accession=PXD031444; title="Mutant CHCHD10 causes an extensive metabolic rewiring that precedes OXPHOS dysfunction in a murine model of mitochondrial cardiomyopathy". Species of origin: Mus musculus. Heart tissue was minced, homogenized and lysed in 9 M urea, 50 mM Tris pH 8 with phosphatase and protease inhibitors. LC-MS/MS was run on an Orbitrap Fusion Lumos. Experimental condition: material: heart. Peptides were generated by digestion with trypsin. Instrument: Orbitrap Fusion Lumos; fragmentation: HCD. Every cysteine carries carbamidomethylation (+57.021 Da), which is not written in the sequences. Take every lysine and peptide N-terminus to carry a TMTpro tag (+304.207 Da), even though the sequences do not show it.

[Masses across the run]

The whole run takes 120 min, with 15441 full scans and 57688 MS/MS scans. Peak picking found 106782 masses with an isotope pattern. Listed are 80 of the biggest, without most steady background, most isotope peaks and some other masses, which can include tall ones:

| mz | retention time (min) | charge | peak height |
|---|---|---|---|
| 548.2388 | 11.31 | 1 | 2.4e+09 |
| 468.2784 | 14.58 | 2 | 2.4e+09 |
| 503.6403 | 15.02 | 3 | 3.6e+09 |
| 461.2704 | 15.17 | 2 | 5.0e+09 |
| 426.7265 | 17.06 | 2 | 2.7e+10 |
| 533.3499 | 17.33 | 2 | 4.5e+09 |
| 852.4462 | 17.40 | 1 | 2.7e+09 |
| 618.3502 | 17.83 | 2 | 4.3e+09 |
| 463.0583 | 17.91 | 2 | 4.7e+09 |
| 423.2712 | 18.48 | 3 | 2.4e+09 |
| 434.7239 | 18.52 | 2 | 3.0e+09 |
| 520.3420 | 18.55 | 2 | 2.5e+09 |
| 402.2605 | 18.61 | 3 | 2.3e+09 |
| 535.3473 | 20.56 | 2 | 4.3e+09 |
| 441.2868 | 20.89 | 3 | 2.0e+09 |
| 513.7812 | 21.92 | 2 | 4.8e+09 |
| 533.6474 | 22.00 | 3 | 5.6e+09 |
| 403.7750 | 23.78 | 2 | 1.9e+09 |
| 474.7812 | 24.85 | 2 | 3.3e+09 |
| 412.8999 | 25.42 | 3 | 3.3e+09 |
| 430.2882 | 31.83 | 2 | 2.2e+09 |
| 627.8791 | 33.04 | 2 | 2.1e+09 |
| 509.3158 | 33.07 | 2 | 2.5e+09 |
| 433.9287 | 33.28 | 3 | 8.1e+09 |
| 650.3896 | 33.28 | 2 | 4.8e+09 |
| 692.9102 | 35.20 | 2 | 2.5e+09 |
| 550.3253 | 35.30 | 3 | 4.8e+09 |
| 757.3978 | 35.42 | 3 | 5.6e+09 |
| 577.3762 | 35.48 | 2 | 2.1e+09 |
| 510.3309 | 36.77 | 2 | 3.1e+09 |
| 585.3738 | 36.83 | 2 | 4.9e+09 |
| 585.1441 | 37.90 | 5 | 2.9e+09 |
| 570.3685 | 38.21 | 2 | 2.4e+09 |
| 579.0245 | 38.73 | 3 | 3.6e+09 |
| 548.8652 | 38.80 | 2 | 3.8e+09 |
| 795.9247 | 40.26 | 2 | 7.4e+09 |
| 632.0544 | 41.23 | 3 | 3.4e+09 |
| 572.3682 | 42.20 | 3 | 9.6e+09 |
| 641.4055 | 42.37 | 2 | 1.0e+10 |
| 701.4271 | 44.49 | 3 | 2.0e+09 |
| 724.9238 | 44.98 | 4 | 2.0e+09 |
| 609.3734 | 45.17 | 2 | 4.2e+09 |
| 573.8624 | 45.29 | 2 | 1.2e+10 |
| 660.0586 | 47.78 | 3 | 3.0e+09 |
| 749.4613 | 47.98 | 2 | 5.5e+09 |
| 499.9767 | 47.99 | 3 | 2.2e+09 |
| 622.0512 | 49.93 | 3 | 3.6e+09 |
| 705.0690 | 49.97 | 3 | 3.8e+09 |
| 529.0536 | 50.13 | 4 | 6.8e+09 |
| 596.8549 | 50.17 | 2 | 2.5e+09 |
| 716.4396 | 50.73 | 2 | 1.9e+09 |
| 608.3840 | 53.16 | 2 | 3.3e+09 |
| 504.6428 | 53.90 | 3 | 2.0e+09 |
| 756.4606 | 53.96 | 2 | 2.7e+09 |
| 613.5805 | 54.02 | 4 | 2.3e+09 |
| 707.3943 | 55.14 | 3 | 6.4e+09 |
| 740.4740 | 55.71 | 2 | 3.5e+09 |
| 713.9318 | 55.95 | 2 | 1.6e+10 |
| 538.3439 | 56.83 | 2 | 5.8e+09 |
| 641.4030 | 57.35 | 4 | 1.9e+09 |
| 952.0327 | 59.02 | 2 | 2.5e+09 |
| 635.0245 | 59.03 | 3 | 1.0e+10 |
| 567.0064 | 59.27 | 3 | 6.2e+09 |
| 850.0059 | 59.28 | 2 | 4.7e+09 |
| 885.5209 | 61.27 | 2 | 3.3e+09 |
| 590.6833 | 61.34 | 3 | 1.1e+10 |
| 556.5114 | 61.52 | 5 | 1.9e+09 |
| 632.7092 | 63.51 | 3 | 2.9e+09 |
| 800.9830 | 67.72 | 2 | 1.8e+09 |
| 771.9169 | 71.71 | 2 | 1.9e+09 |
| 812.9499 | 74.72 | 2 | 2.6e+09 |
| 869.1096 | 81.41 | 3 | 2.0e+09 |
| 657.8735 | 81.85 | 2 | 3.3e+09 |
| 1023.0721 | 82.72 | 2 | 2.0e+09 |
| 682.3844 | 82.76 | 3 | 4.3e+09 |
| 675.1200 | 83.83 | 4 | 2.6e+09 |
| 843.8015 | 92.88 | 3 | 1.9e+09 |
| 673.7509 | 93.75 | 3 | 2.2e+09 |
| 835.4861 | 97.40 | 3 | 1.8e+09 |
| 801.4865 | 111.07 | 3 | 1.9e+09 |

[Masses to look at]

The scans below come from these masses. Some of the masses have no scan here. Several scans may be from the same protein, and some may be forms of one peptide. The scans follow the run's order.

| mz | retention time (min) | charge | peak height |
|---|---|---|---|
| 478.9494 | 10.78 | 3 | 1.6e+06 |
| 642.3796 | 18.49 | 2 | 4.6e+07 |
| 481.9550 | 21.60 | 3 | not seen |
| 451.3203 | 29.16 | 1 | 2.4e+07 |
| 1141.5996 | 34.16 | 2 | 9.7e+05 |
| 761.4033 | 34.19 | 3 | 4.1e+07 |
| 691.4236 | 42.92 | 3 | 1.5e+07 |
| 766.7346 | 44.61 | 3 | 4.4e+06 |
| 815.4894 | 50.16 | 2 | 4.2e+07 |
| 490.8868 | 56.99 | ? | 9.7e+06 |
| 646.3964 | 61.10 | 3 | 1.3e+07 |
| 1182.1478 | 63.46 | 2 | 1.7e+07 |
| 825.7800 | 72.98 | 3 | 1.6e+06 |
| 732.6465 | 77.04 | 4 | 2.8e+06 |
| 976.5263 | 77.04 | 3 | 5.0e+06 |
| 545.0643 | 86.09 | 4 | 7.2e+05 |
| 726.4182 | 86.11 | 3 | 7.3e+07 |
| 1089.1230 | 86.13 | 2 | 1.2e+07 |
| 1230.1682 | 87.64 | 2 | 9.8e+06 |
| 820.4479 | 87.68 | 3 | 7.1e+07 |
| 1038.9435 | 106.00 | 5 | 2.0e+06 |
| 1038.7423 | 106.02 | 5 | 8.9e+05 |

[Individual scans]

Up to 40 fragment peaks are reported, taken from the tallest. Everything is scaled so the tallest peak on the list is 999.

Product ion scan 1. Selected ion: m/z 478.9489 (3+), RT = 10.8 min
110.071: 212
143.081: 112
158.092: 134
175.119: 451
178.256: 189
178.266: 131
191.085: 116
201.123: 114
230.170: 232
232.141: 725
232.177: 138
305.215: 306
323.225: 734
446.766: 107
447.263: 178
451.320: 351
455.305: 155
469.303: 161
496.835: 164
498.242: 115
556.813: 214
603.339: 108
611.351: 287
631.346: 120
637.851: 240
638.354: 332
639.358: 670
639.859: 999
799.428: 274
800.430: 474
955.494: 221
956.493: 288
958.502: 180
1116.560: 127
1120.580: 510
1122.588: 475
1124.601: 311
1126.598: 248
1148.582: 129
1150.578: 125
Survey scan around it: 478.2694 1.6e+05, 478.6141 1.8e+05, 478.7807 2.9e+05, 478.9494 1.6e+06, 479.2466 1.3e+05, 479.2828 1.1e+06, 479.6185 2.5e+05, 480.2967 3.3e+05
Peaks accounted for: nothing assigned
Peptide matches: unknown

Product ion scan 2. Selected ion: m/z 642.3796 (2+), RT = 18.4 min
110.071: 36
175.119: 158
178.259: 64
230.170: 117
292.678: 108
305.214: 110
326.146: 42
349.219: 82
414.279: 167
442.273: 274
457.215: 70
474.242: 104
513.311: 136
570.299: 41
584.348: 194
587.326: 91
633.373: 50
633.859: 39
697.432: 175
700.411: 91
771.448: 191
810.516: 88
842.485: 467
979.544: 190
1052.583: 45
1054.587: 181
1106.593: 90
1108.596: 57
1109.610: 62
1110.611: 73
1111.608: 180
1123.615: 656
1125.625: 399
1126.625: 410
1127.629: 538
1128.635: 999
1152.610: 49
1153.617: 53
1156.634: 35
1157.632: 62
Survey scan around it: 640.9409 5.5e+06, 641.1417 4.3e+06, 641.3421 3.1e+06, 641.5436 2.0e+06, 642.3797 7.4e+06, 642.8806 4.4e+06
Peaks accounted for: 175.119 = y1 +R; 474.242 = y5; 587.326 = y6 +L; 700.411 = y7 +L; 771.448 = y8 +A; 842.485 = y9 +A; 442.273 = b1 +H; 513.311 = b2 +A; 584.348 = b3 +A; 697.432 = b4 +L; 810.516 = b5 +L; 457.215 = y5-NH3; 570.299 = y6-NH3; 414.279 = a1; 633.373 = p-H2O++; 633.859 = p-NH3++; 110.071 = immonium H; 305.214 = tag ion
Peptide matches: {"HAALLGGGQR": "99%"}
Protein: Propionyl-CoA carboxylase beta chain, mitochondrial (Pccb, Q99MN9)

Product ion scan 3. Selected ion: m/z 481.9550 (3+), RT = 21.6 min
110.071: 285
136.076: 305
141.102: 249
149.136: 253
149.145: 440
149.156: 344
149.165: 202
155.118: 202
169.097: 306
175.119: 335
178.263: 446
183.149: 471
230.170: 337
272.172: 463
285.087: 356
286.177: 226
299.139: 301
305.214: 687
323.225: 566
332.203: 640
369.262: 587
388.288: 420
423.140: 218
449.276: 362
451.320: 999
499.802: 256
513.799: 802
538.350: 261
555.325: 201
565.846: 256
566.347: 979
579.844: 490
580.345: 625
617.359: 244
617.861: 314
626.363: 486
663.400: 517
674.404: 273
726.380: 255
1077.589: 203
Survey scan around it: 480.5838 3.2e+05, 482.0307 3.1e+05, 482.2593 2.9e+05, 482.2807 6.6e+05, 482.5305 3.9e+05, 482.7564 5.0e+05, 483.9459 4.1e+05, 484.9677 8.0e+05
Peaks accounted for: nothing assigned
Peptide matches: unknown

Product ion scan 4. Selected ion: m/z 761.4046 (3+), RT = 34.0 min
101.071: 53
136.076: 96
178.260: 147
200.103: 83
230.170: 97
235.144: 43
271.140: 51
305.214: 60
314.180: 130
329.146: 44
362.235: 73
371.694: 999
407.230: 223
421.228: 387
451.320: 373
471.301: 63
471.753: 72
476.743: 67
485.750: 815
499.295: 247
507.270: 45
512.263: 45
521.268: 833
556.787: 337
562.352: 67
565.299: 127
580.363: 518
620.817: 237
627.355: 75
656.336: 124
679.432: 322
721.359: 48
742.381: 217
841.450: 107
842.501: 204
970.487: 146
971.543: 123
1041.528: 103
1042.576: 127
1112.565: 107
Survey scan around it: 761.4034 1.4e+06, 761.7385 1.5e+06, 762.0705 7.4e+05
Peaks accounted for: 451.320 = y1 +K; 580.363 = y2 +E; 679.432 = y3 +V; 842.501 = y4 +Y; 971.543 = y5 +E; 1042.576 = y6 +A; 362.235 = b1 +G; 499.295 = b2 +H; 627.355 = b3 +Q; 314.180 = b3++; 742.381 = b4 +D; 371.694 = b4++; 841.450 = b5 +V; 421.228 = b5++; 970.487 = b6 +E; 485.750 = b6++; 1041.528 = b7 +A; 521.268 = b7++; 1112.565 = b8 +A; 556.787 = b8++; 620.817 = b9++ +Q; 656.336 = b10++ +A; 562.352 = y2-H2O; 476.743 = b6-H2O++; 512.263 = b7-H2O++; 471.301 = a2; 200.103 = internal AQ; 271.140 = internal AAQ; 329.146 = internal QAE; 101.071 = immonium Q; 136.076 = immonium Y; 305.214 = tag ion
Peptide matches: {"GHQDVEAAQAEYVEK": "99%"}
Protein: Propionyl-CoA carboxylase beta chain, mitochondrial (Pccb, Q99MN9)

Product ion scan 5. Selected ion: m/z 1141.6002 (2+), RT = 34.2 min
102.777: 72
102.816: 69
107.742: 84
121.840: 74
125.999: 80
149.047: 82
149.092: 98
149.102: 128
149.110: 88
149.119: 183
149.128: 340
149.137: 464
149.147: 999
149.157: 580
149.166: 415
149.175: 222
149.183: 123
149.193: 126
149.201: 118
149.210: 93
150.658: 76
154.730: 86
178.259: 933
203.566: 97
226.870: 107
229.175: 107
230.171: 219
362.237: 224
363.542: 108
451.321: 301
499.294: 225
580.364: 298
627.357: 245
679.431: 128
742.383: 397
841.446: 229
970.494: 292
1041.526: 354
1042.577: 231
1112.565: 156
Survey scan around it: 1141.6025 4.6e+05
Same neutral mass as scan 4, in a different charge state and at about the same time. The peaks in common include scan 4's b5, b6, b7, b8, y1, y2, y3 and y6.
Peaks accounted for: 451.321 = y1 +K; 580.364 = y2 +E; 679.431 = y3 +V; 1042.577 = y6 +AEY; 362.237 = b1 +G; 499.294 = b2 +H; 627.357 = b3 +Q; 742.383 = b4 +D; 841.446 = b5 +V; 970.494 = b6 +E; 1041.526 = b7 +A; 1112.565 = b8 +A
Peptide matches: {"GHQDVEAAQAEYVEK": "99%"}
Protein: Propionyl-CoA carboxylase beta chain, mitochondrial (Pccb, Q99MN9)

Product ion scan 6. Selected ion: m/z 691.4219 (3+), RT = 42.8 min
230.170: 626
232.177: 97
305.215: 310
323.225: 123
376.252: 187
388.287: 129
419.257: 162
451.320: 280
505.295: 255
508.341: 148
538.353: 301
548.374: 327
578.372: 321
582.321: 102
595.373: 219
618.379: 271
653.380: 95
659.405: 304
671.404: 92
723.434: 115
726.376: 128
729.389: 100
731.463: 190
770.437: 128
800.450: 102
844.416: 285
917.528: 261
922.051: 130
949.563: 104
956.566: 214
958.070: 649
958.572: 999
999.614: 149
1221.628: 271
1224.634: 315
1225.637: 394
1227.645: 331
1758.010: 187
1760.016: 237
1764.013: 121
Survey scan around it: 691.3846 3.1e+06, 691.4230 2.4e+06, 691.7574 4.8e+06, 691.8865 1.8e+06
Peaks accounted for: 451.320 = y1 +K; 508.341 = y2 +G; 595.373 = y3 +S; 723.434 = y4 +Q; 578.372 = y5++ +K; 671.404 = y7++ +AD; 376.252 = b1 +A; 505.295 = b2 +E; 618.379 = b3 +I; 731.463 = b4 +I; 917.528 = b6 +AD; 305.215 = tag ion
Peptide matches: {"AEIIADKQSGK": "99%"}
Protein: Heterogeneous nuclear ribonucleoprotein A0 (Hnrnpa0, Q9CX86)

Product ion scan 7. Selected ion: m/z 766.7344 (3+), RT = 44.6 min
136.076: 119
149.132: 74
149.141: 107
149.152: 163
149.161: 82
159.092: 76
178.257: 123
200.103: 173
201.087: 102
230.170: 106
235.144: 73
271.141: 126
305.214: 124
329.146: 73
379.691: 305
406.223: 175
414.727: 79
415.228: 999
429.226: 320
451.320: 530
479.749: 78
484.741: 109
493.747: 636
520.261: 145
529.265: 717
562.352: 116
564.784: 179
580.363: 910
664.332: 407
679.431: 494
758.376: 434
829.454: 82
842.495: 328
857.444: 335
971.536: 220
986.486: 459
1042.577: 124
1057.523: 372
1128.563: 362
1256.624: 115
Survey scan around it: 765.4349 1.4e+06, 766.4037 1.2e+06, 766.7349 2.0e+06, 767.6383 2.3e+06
Against scan 4, the neutral mass is about 15.99 Da heavier. Shared peaks include scan 4's y1, y2, y3, y4, y5 and y6. Moved by the same mass, divided by the ion's charge: scan 4's b4 to 758.376, b4++ to 379.691, b5 to 857.444, b5++ to 429.226, b6 to 986.486.
Peaks accounted for: 451.320 = y1 +K; 580.363 = y2 +E; 679.431 = y3 +V; 842.495 = y4 +Y; 971.536 = y5 +E; 1042.577 = y6 +A; 758.376 = b4; 379.691 = b4++; 857.444 = b5 +V; 429.226 = b5++; 986.486 = b6 +E; 493.747 = b6++; 1057.523 = b7 +A; 529.265 = b7++; 1128.563 = b8 +A; 564.784 = b8++; 1256.624 = b9 +Q; 664.332 = b10++ +A; 562.352 = y2-H2O; 484.741 = b6-H2O++; 520.261 = b7-H2O++; 829.454 = a5; 200.103 = internal AQ; 201.087 = internal EA; 271.141 = internal AAQ; 329.146 = internal QAE; 136.076 = immonium Y; 305.214 = tag ion
Peptide matches: {"GH(+15.99)QDVEAAQAEYVEK": "70%"}
Protein: Propionyl-CoA carboxylase beta chain, mitochondrial (Pccb, Q99MN9), if the peptide is right

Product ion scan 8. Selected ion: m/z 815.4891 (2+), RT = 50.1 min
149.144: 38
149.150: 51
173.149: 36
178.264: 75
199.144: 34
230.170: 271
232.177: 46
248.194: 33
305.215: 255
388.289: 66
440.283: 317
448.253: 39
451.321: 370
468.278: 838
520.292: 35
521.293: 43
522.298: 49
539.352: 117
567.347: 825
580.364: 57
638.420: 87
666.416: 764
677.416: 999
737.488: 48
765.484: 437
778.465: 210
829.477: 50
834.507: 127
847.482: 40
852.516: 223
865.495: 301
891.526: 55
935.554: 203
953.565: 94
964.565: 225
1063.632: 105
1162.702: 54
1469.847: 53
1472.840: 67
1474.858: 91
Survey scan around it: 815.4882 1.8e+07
Peaks accounted for: 451.321 = y1 +K; 580.364 = y2 +E; 677.416 = y3 +P; 778.465 = y4 +T; 865.495 = y5 +S; 964.565 = y6 +V; 1063.632 = y7 +V; 1162.702 = y8 +V; 468.278 = b1 +Y; 567.347 = b2 +V; 666.416 = b3 +V; 765.484 = b4 +V; 852.516 = b5 +S; 953.565 = b6 +T; 847.482 = y5-H2O; 834.507 = b5-H2O; 935.554 = b6-H2O; 440.283 = a1; 539.352 = a2; 638.420 = a3; 737.488 = a4; 199.144 = internal VV; 305.215 = tag ion
Peptide matches: {"YVVVSTPEK": "99%"}
Protein: Basigin (Bsg, P18572)

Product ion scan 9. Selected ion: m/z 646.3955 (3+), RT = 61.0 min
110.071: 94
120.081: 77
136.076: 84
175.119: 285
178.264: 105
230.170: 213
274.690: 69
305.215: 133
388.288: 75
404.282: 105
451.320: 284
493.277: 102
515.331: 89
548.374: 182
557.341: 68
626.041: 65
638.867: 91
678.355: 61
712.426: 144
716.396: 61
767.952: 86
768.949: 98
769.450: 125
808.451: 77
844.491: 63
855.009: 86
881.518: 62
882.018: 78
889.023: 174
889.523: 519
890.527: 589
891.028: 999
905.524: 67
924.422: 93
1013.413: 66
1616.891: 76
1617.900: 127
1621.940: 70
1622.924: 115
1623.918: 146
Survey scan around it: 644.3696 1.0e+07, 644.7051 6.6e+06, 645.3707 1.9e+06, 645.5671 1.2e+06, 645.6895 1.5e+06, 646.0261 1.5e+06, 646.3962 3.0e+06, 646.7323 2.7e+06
Peaks accounted for: 175.119 = y1 +R; 515.331 = y4 +NLI; 844.491 = y7 +SLE; 404.282 = b1 +V; 768.949 = b8++; 305.215 = tag ion; 769.450 = b8++ isotope
Peptide matches: {"VKEQSLENLIR": "90%"}
Protein: Diphthine methyl ester synthase (Dph5, Q9CWQ0)

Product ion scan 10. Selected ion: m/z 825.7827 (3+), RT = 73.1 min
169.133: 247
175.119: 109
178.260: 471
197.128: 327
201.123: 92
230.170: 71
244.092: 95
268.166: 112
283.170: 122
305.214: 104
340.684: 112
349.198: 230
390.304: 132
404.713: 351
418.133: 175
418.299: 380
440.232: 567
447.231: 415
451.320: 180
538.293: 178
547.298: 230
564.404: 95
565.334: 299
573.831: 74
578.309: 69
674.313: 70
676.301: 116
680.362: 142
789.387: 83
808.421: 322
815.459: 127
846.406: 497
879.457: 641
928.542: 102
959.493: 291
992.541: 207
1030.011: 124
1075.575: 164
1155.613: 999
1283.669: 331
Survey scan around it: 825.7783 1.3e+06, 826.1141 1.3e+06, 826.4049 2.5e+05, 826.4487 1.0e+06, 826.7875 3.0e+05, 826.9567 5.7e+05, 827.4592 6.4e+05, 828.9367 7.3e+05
Peaks accounted for: 175.119 = y1 +R; 447.231 = y5; 676.301 = y7 +ND; 789.387 = y8 +L; 846.406 = y9 +G; 959.493 = y10 +I; 1155.613 = y12 +PV; 578.309 = y12++; 1283.669 = y14 +GA; 418.299 = b1 +I; 565.334 = b2 +M(+15.99); 680.362 = b3 +D; 808.421 = b4 +Q; 879.457 = b5 +A; 992.541 = b6 +I; 815.459 = b5-CH4SO; 928.542 = b6-CH4SO; 1075.575 = b7-H2O; 390.304 = a1; 169.133 = internal PV-CO; 197.128 = internal PV; 201.123 = internal TV; 244.092 = internal DQ; 268.166 = internal APV; 305.214 = tag ion
Peptide matches: {"IM(+15.99)DQAITVGAPVIGLNDSGGAR": "99%"}
Protein: Propionyl-CoA carboxylase beta chain, mitochondrial (Pccb, Q99MN9)

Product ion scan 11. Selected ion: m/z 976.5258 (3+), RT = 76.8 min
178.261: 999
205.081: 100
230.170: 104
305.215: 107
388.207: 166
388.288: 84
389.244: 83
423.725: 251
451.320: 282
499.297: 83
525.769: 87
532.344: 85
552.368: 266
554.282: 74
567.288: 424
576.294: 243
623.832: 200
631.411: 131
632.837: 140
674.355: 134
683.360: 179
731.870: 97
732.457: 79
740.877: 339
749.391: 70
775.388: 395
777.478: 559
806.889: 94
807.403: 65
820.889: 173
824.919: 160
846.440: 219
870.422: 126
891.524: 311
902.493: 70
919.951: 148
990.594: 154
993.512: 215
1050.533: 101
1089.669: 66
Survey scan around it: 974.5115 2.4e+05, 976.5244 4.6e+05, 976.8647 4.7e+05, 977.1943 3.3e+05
Peaks accounted for: 451.320 = y1 +K; 552.368 = y2 +T; 777.478 = y4 +PQ; 389.244 = y4++; 891.524 = y5 +N; 990.594 = y6 +V; 1089.669 = y7 +V; 499.297 = b2 +GH; 388.207 = b4++ +FE; 846.440 = b5 +A; 423.725 = b5++; 993.512 = b6 +F; 1050.533 = b7 +G; 525.769 = b7++; 576.294 = b8++ +T; 632.837 = b9++ +L; 683.360 = b10++ +T; 740.877 = b11++ +D; 820.889 = b12++ +C; 870.422 = b13++ +V; 919.951 = b14++ +V; 567.288 = b8-H2O++; 623.832 = b9-H2O++; 674.355 = b10-H2O++; 731.870 = b11-H2O++; 305.215 = tag ion
Peptide matches: {"GHFEAFGTLTDCVVVVNPQTK": "99%"}
Protein: Heterogeneous nuclear ribonucleoprotein A0 (Hnrnpa0, Q9CX86)

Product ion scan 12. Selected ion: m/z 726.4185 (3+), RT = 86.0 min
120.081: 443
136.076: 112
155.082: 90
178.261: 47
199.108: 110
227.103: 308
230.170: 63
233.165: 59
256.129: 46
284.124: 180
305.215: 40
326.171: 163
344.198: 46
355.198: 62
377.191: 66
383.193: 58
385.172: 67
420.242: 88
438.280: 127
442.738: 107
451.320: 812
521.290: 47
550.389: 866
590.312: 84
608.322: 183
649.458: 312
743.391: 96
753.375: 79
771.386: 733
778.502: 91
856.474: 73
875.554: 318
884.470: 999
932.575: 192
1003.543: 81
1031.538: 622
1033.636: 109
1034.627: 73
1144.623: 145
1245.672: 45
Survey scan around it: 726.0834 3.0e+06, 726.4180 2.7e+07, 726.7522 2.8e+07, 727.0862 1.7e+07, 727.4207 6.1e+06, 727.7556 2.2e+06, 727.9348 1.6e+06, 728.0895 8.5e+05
Peaks accounted for: 451.320 = y1 +K; 550.389 = y2 +V; 649.458 = y3 +V; 778.502 = y4 +E; 875.554 = y5 +P; 438.280 = y5++; 932.575 = y6 +G; 420.242 = b1 +D; 521.290 = b2 +T; 608.322 = b3 +S; 771.386 = b4 +Y; 884.470 = b5 +L; 1031.538 = b6 +F; 1144.623 = b7 +I; 1245.672 = b8 +T; 590.312 = b3-H2O; 753.375 = b4-H2O; 743.391 = a4; 856.474 = a5; 1003.543 = a6; 155.082 = internal GP; 199.108 = internal PE-CO; 227.103 = internal PE; 256.129 = internal TGP; 284.124 = internal GPE; 326.171 = internal PEV; 383.193 = internal GPEV; 385.172 = internal TGPE; 120.081 = immonium F; 136.076 = immonium Y; 305.215 = tag ion
Peptide matches: {"DTSYLFITGPEVVK": "99%"}
Protein: Propionyl-CoA carboxylase beta chain, mitochondrial (Pccb, Q99MN9)

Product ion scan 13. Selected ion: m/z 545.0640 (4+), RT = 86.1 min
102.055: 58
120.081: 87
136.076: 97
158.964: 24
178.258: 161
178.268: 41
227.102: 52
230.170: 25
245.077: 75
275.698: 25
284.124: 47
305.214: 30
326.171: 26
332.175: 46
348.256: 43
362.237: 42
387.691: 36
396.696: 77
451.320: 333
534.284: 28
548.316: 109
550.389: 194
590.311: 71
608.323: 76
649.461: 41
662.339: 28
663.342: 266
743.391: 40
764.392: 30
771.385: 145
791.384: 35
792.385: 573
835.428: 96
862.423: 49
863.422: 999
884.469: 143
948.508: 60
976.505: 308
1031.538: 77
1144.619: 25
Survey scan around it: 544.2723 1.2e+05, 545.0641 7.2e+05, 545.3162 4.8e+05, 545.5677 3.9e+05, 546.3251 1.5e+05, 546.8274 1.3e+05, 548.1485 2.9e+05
Same neutral mass as scan 12, in a different charge state and at about the same time. The peaks in common include that scan's b3, b4, b5, b6, b7, y1, y2 and y3.
Peaks accounted for: 451.320 = y1 +K; 550.389 = y2 +V; 275.698 = y2++; 649.461 = y3 +V; 608.323 = b3 +DTS; 771.385 = b4 +Y; 884.469 = b5 +L; 1031.538 = b6 +F; 1144.619 = b7 +I; 590.311 = b3-H2O; 743.391 = a4; 284.124 = internal GPE; 326.171 = internal PEV; 102.055 = immonium E; 120.081 = immonium F; 136.076 = immonium Y; 305.214 = tag ion
Peptide matches: {"DTSYLFITGPEVVK": "99%"}
Protein: Propionyl-CoA carboxylase beta chain, mitochondrial (Pccb, Q99MN9)

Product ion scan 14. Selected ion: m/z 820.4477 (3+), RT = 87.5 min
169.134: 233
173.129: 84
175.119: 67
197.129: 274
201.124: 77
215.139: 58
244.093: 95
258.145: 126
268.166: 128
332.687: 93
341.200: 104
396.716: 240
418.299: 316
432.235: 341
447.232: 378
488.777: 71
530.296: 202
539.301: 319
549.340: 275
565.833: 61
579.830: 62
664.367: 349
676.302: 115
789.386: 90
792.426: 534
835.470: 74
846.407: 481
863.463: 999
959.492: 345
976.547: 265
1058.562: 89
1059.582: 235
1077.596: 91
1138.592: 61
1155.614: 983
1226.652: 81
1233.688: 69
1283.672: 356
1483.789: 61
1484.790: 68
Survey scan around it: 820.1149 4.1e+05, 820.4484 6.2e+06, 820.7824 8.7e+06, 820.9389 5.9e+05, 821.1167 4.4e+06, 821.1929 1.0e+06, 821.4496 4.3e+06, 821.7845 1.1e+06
Against scan 10, the neutral mass is about 16.01 Da lighter. Shared peaks include scan 10's y1, y5, y7, y8, y9, y10, y12 and y14. Moved by the same mass: scan 10's b2 to 549.340, b3 to 664.367, b4 to 792.426, b5 to 863.463, b6 to 976.547.
Peaks accounted for: 175.119 = y1 +R; 447.232 = y5; 676.302 = y7 +ND; 789.386 = y8 +L; 846.407 = y9 +G; 959.492 = y10 +I; 1058.562 = y11 +V; 1155.614 = y12 +P; 1226.652 = y13 +A; 1283.672 = y14 +G; 1483.789 = y16 +TV; 418.299 = b1 +I; 549.340 = b2 +M; 664.367 = b3 +D; 792.426 = b4 +Q; 863.463 = b5 +A; 976.547 = b6 +I; 1077.596 = b7 +T; 1233.688 = b9 +VG; 1138.592 = y12-NH3; 1059.582 = b7-H2O; 835.470 = a5; 169.134 = internal PV-CO; 173.129 = internal TV-CO; 197.129 = internal PV; 201.124 = internal TV; 215.139 = internal IT; 244.093 = internal DQ; 258.145 = internal TVG; 268.166 = internal APV; 1484.790 = y16 isotope
Peptide matches: {"IMDQAITVGAPVIGLNDSGGAR": "99%"}
Protein: Propionyl-CoA carboxylase beta chain, mitochondrial (Pccb, Q99MN9)

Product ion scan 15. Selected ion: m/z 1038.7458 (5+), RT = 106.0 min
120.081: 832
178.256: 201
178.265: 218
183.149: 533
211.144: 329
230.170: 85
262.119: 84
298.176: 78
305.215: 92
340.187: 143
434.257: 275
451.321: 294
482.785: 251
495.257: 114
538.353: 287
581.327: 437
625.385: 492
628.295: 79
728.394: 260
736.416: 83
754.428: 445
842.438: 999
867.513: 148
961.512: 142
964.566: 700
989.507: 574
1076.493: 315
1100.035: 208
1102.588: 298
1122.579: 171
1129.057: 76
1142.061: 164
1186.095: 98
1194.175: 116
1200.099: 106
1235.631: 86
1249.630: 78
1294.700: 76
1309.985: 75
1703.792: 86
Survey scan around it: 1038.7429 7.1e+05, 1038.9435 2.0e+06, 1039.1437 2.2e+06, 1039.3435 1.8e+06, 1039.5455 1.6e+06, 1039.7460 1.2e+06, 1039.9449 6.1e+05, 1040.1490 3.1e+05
Peaks accounted for: 451.321 = y1 +K; 538.353 = y2 +S; 625.385 = y3 +S; 754.428 = y4 +E; 867.513 = y5 +L; 964.566 = y6 +P; 482.785 = y6++; 434.257 = b1 +E; 581.327 = b2 +F; 728.394 = b3 +F; 842.438 = b4 +N; 989.507 = b5 +F; 1102.588 = b6 +L; 736.416 = y4-H2O; 961.512 = a5; 183.149 = internal LP-CO; 211.144 = internal LP; 262.119 = internal FN; 298.176 = internal PLS; 340.187 = internal PEL; 628.295 = internal PLSSQD; 120.081 = immonium F; 305.215 = tag ion
Peptide matches: {"EFFNFLPLSSQDPAPIRECHDPSDRLVPELDTVVPLESSK": "90%"}
Protein: Propionyl-CoA carboxylase beta chain, mitochondrial (Pccb, Q99MN9)

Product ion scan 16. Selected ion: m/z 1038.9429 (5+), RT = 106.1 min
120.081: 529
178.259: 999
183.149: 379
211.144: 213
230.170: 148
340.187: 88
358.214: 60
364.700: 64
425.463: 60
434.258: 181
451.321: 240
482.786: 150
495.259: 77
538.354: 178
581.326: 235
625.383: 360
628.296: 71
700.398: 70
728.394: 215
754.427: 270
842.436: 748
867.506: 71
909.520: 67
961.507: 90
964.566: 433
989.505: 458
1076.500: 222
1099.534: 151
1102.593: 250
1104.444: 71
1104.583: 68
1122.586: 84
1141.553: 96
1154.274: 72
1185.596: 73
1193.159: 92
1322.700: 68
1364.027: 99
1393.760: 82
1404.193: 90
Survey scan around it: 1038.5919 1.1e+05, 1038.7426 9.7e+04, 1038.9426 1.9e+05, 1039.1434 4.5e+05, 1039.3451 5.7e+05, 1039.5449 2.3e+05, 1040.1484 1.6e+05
Peaks accounted for: 451.321 = y1 +K; 538.354 = y2 +S; 625.383 = y3 +S; 754.427 = y4 +E; 867.506 = y5 +L; 964.566 = y6 +P; 482.786 = y6++; 1193.159 = y19++; 1154.274 = y28+++; 434.258 = b1 +E; 581.326 = b2 +F; 728.394 = b3 +F; 842.436 = b4 +N; 989.505 = b5 +F; 1102.593 = b6 +L; 700.398 = a3; 961.507 = a5; 183.149 = internal LP-CO; 211.144 = internal LP; 340.187 = internal PEL; 358.214 = internal FLP; 628.296 = internal PLSSQD; 120.081 = immonium F
Peptide matches: {"EFFNFLPLSSQDPAPIRECHDPSDRLVPELDTVVPLESSK via the M+1 peak": "85%"}
Protein: Propionyl-CoA carboxylase beta chain, mitochondrial (Pccb, Q99MN9)

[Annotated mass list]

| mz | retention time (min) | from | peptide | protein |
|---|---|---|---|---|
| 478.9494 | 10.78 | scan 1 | no label | - |
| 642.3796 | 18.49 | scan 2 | HAALLGGGQR | Pccb |
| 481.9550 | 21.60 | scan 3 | no label | - |
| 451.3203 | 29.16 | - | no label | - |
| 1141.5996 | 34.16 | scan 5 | GHQDVEAAQAEYVEK | Pccb |
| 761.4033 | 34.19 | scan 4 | GHQDVEAAQAEYVEK | Pccb |
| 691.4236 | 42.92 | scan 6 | AEIIADKQSGK | Hnrnpa0 |
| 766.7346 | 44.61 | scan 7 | GH(+15.99)QDVEAAQAEYVEK (uncertain) | Pccb, if the peptide is right |
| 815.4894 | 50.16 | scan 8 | YVVVSTPEK | Bsg |
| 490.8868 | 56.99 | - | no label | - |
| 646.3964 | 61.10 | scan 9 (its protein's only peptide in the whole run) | VKEQSLENLIR | Dph5 (rests on one peptide) |
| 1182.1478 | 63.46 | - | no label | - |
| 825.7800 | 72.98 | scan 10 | IM(+15.99)DQAITVGAPVIGLNDSGGAR | Pccb |
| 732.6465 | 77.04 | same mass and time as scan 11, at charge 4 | GHFEAFGTLTDCVVVVNPQTK | Hnrnpa0 |
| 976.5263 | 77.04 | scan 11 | GHFEAFGTLTDCVVVVNPQTK | Hnrnpa0 |
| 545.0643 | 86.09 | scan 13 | DTSYLFITGPEVVK | Pccb |
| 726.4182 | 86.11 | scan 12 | DTSYLFITGPEVVK | Pccb |
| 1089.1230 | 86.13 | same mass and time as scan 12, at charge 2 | DTSYLFITGPEVVK | Pccb |
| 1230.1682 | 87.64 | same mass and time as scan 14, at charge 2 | IMDQAITVGAPVIGLNDSGGAR | Pccb |
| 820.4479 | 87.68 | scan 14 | IMDQAITVGAPVIGLNDSGGAR | Pccb |
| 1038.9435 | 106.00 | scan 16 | EFFNFLPLSSQDPAPIRECHDPSDRLVPELDTVVPLESSK via the M+1 peak | Pccb |
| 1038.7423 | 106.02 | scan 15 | EFFNFLPLSSQDPAPIRECHDPSDRLVPELDTVVPLESSK | Pccb |

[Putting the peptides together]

- Scans 2, 4, 5, 10, 12, 13, 14, 15 and 16: 5 peptides of Propionyl-CoA carboxylase beta chain, mitochondrial (Pccb, Q99MN9). These scans cover residues 46-55, 146-167, 221-234, 275-314 and 477-491 of its 541 residues. Scan 7 may belong here too.
- Scans 6 and 11: 2 peptides of Heterogeneous nuclear ribonucleoprotein A0 (Hnrnpa0, Q9CX86). These scans cover residues 25-45 and 127-137 of its 305 residues.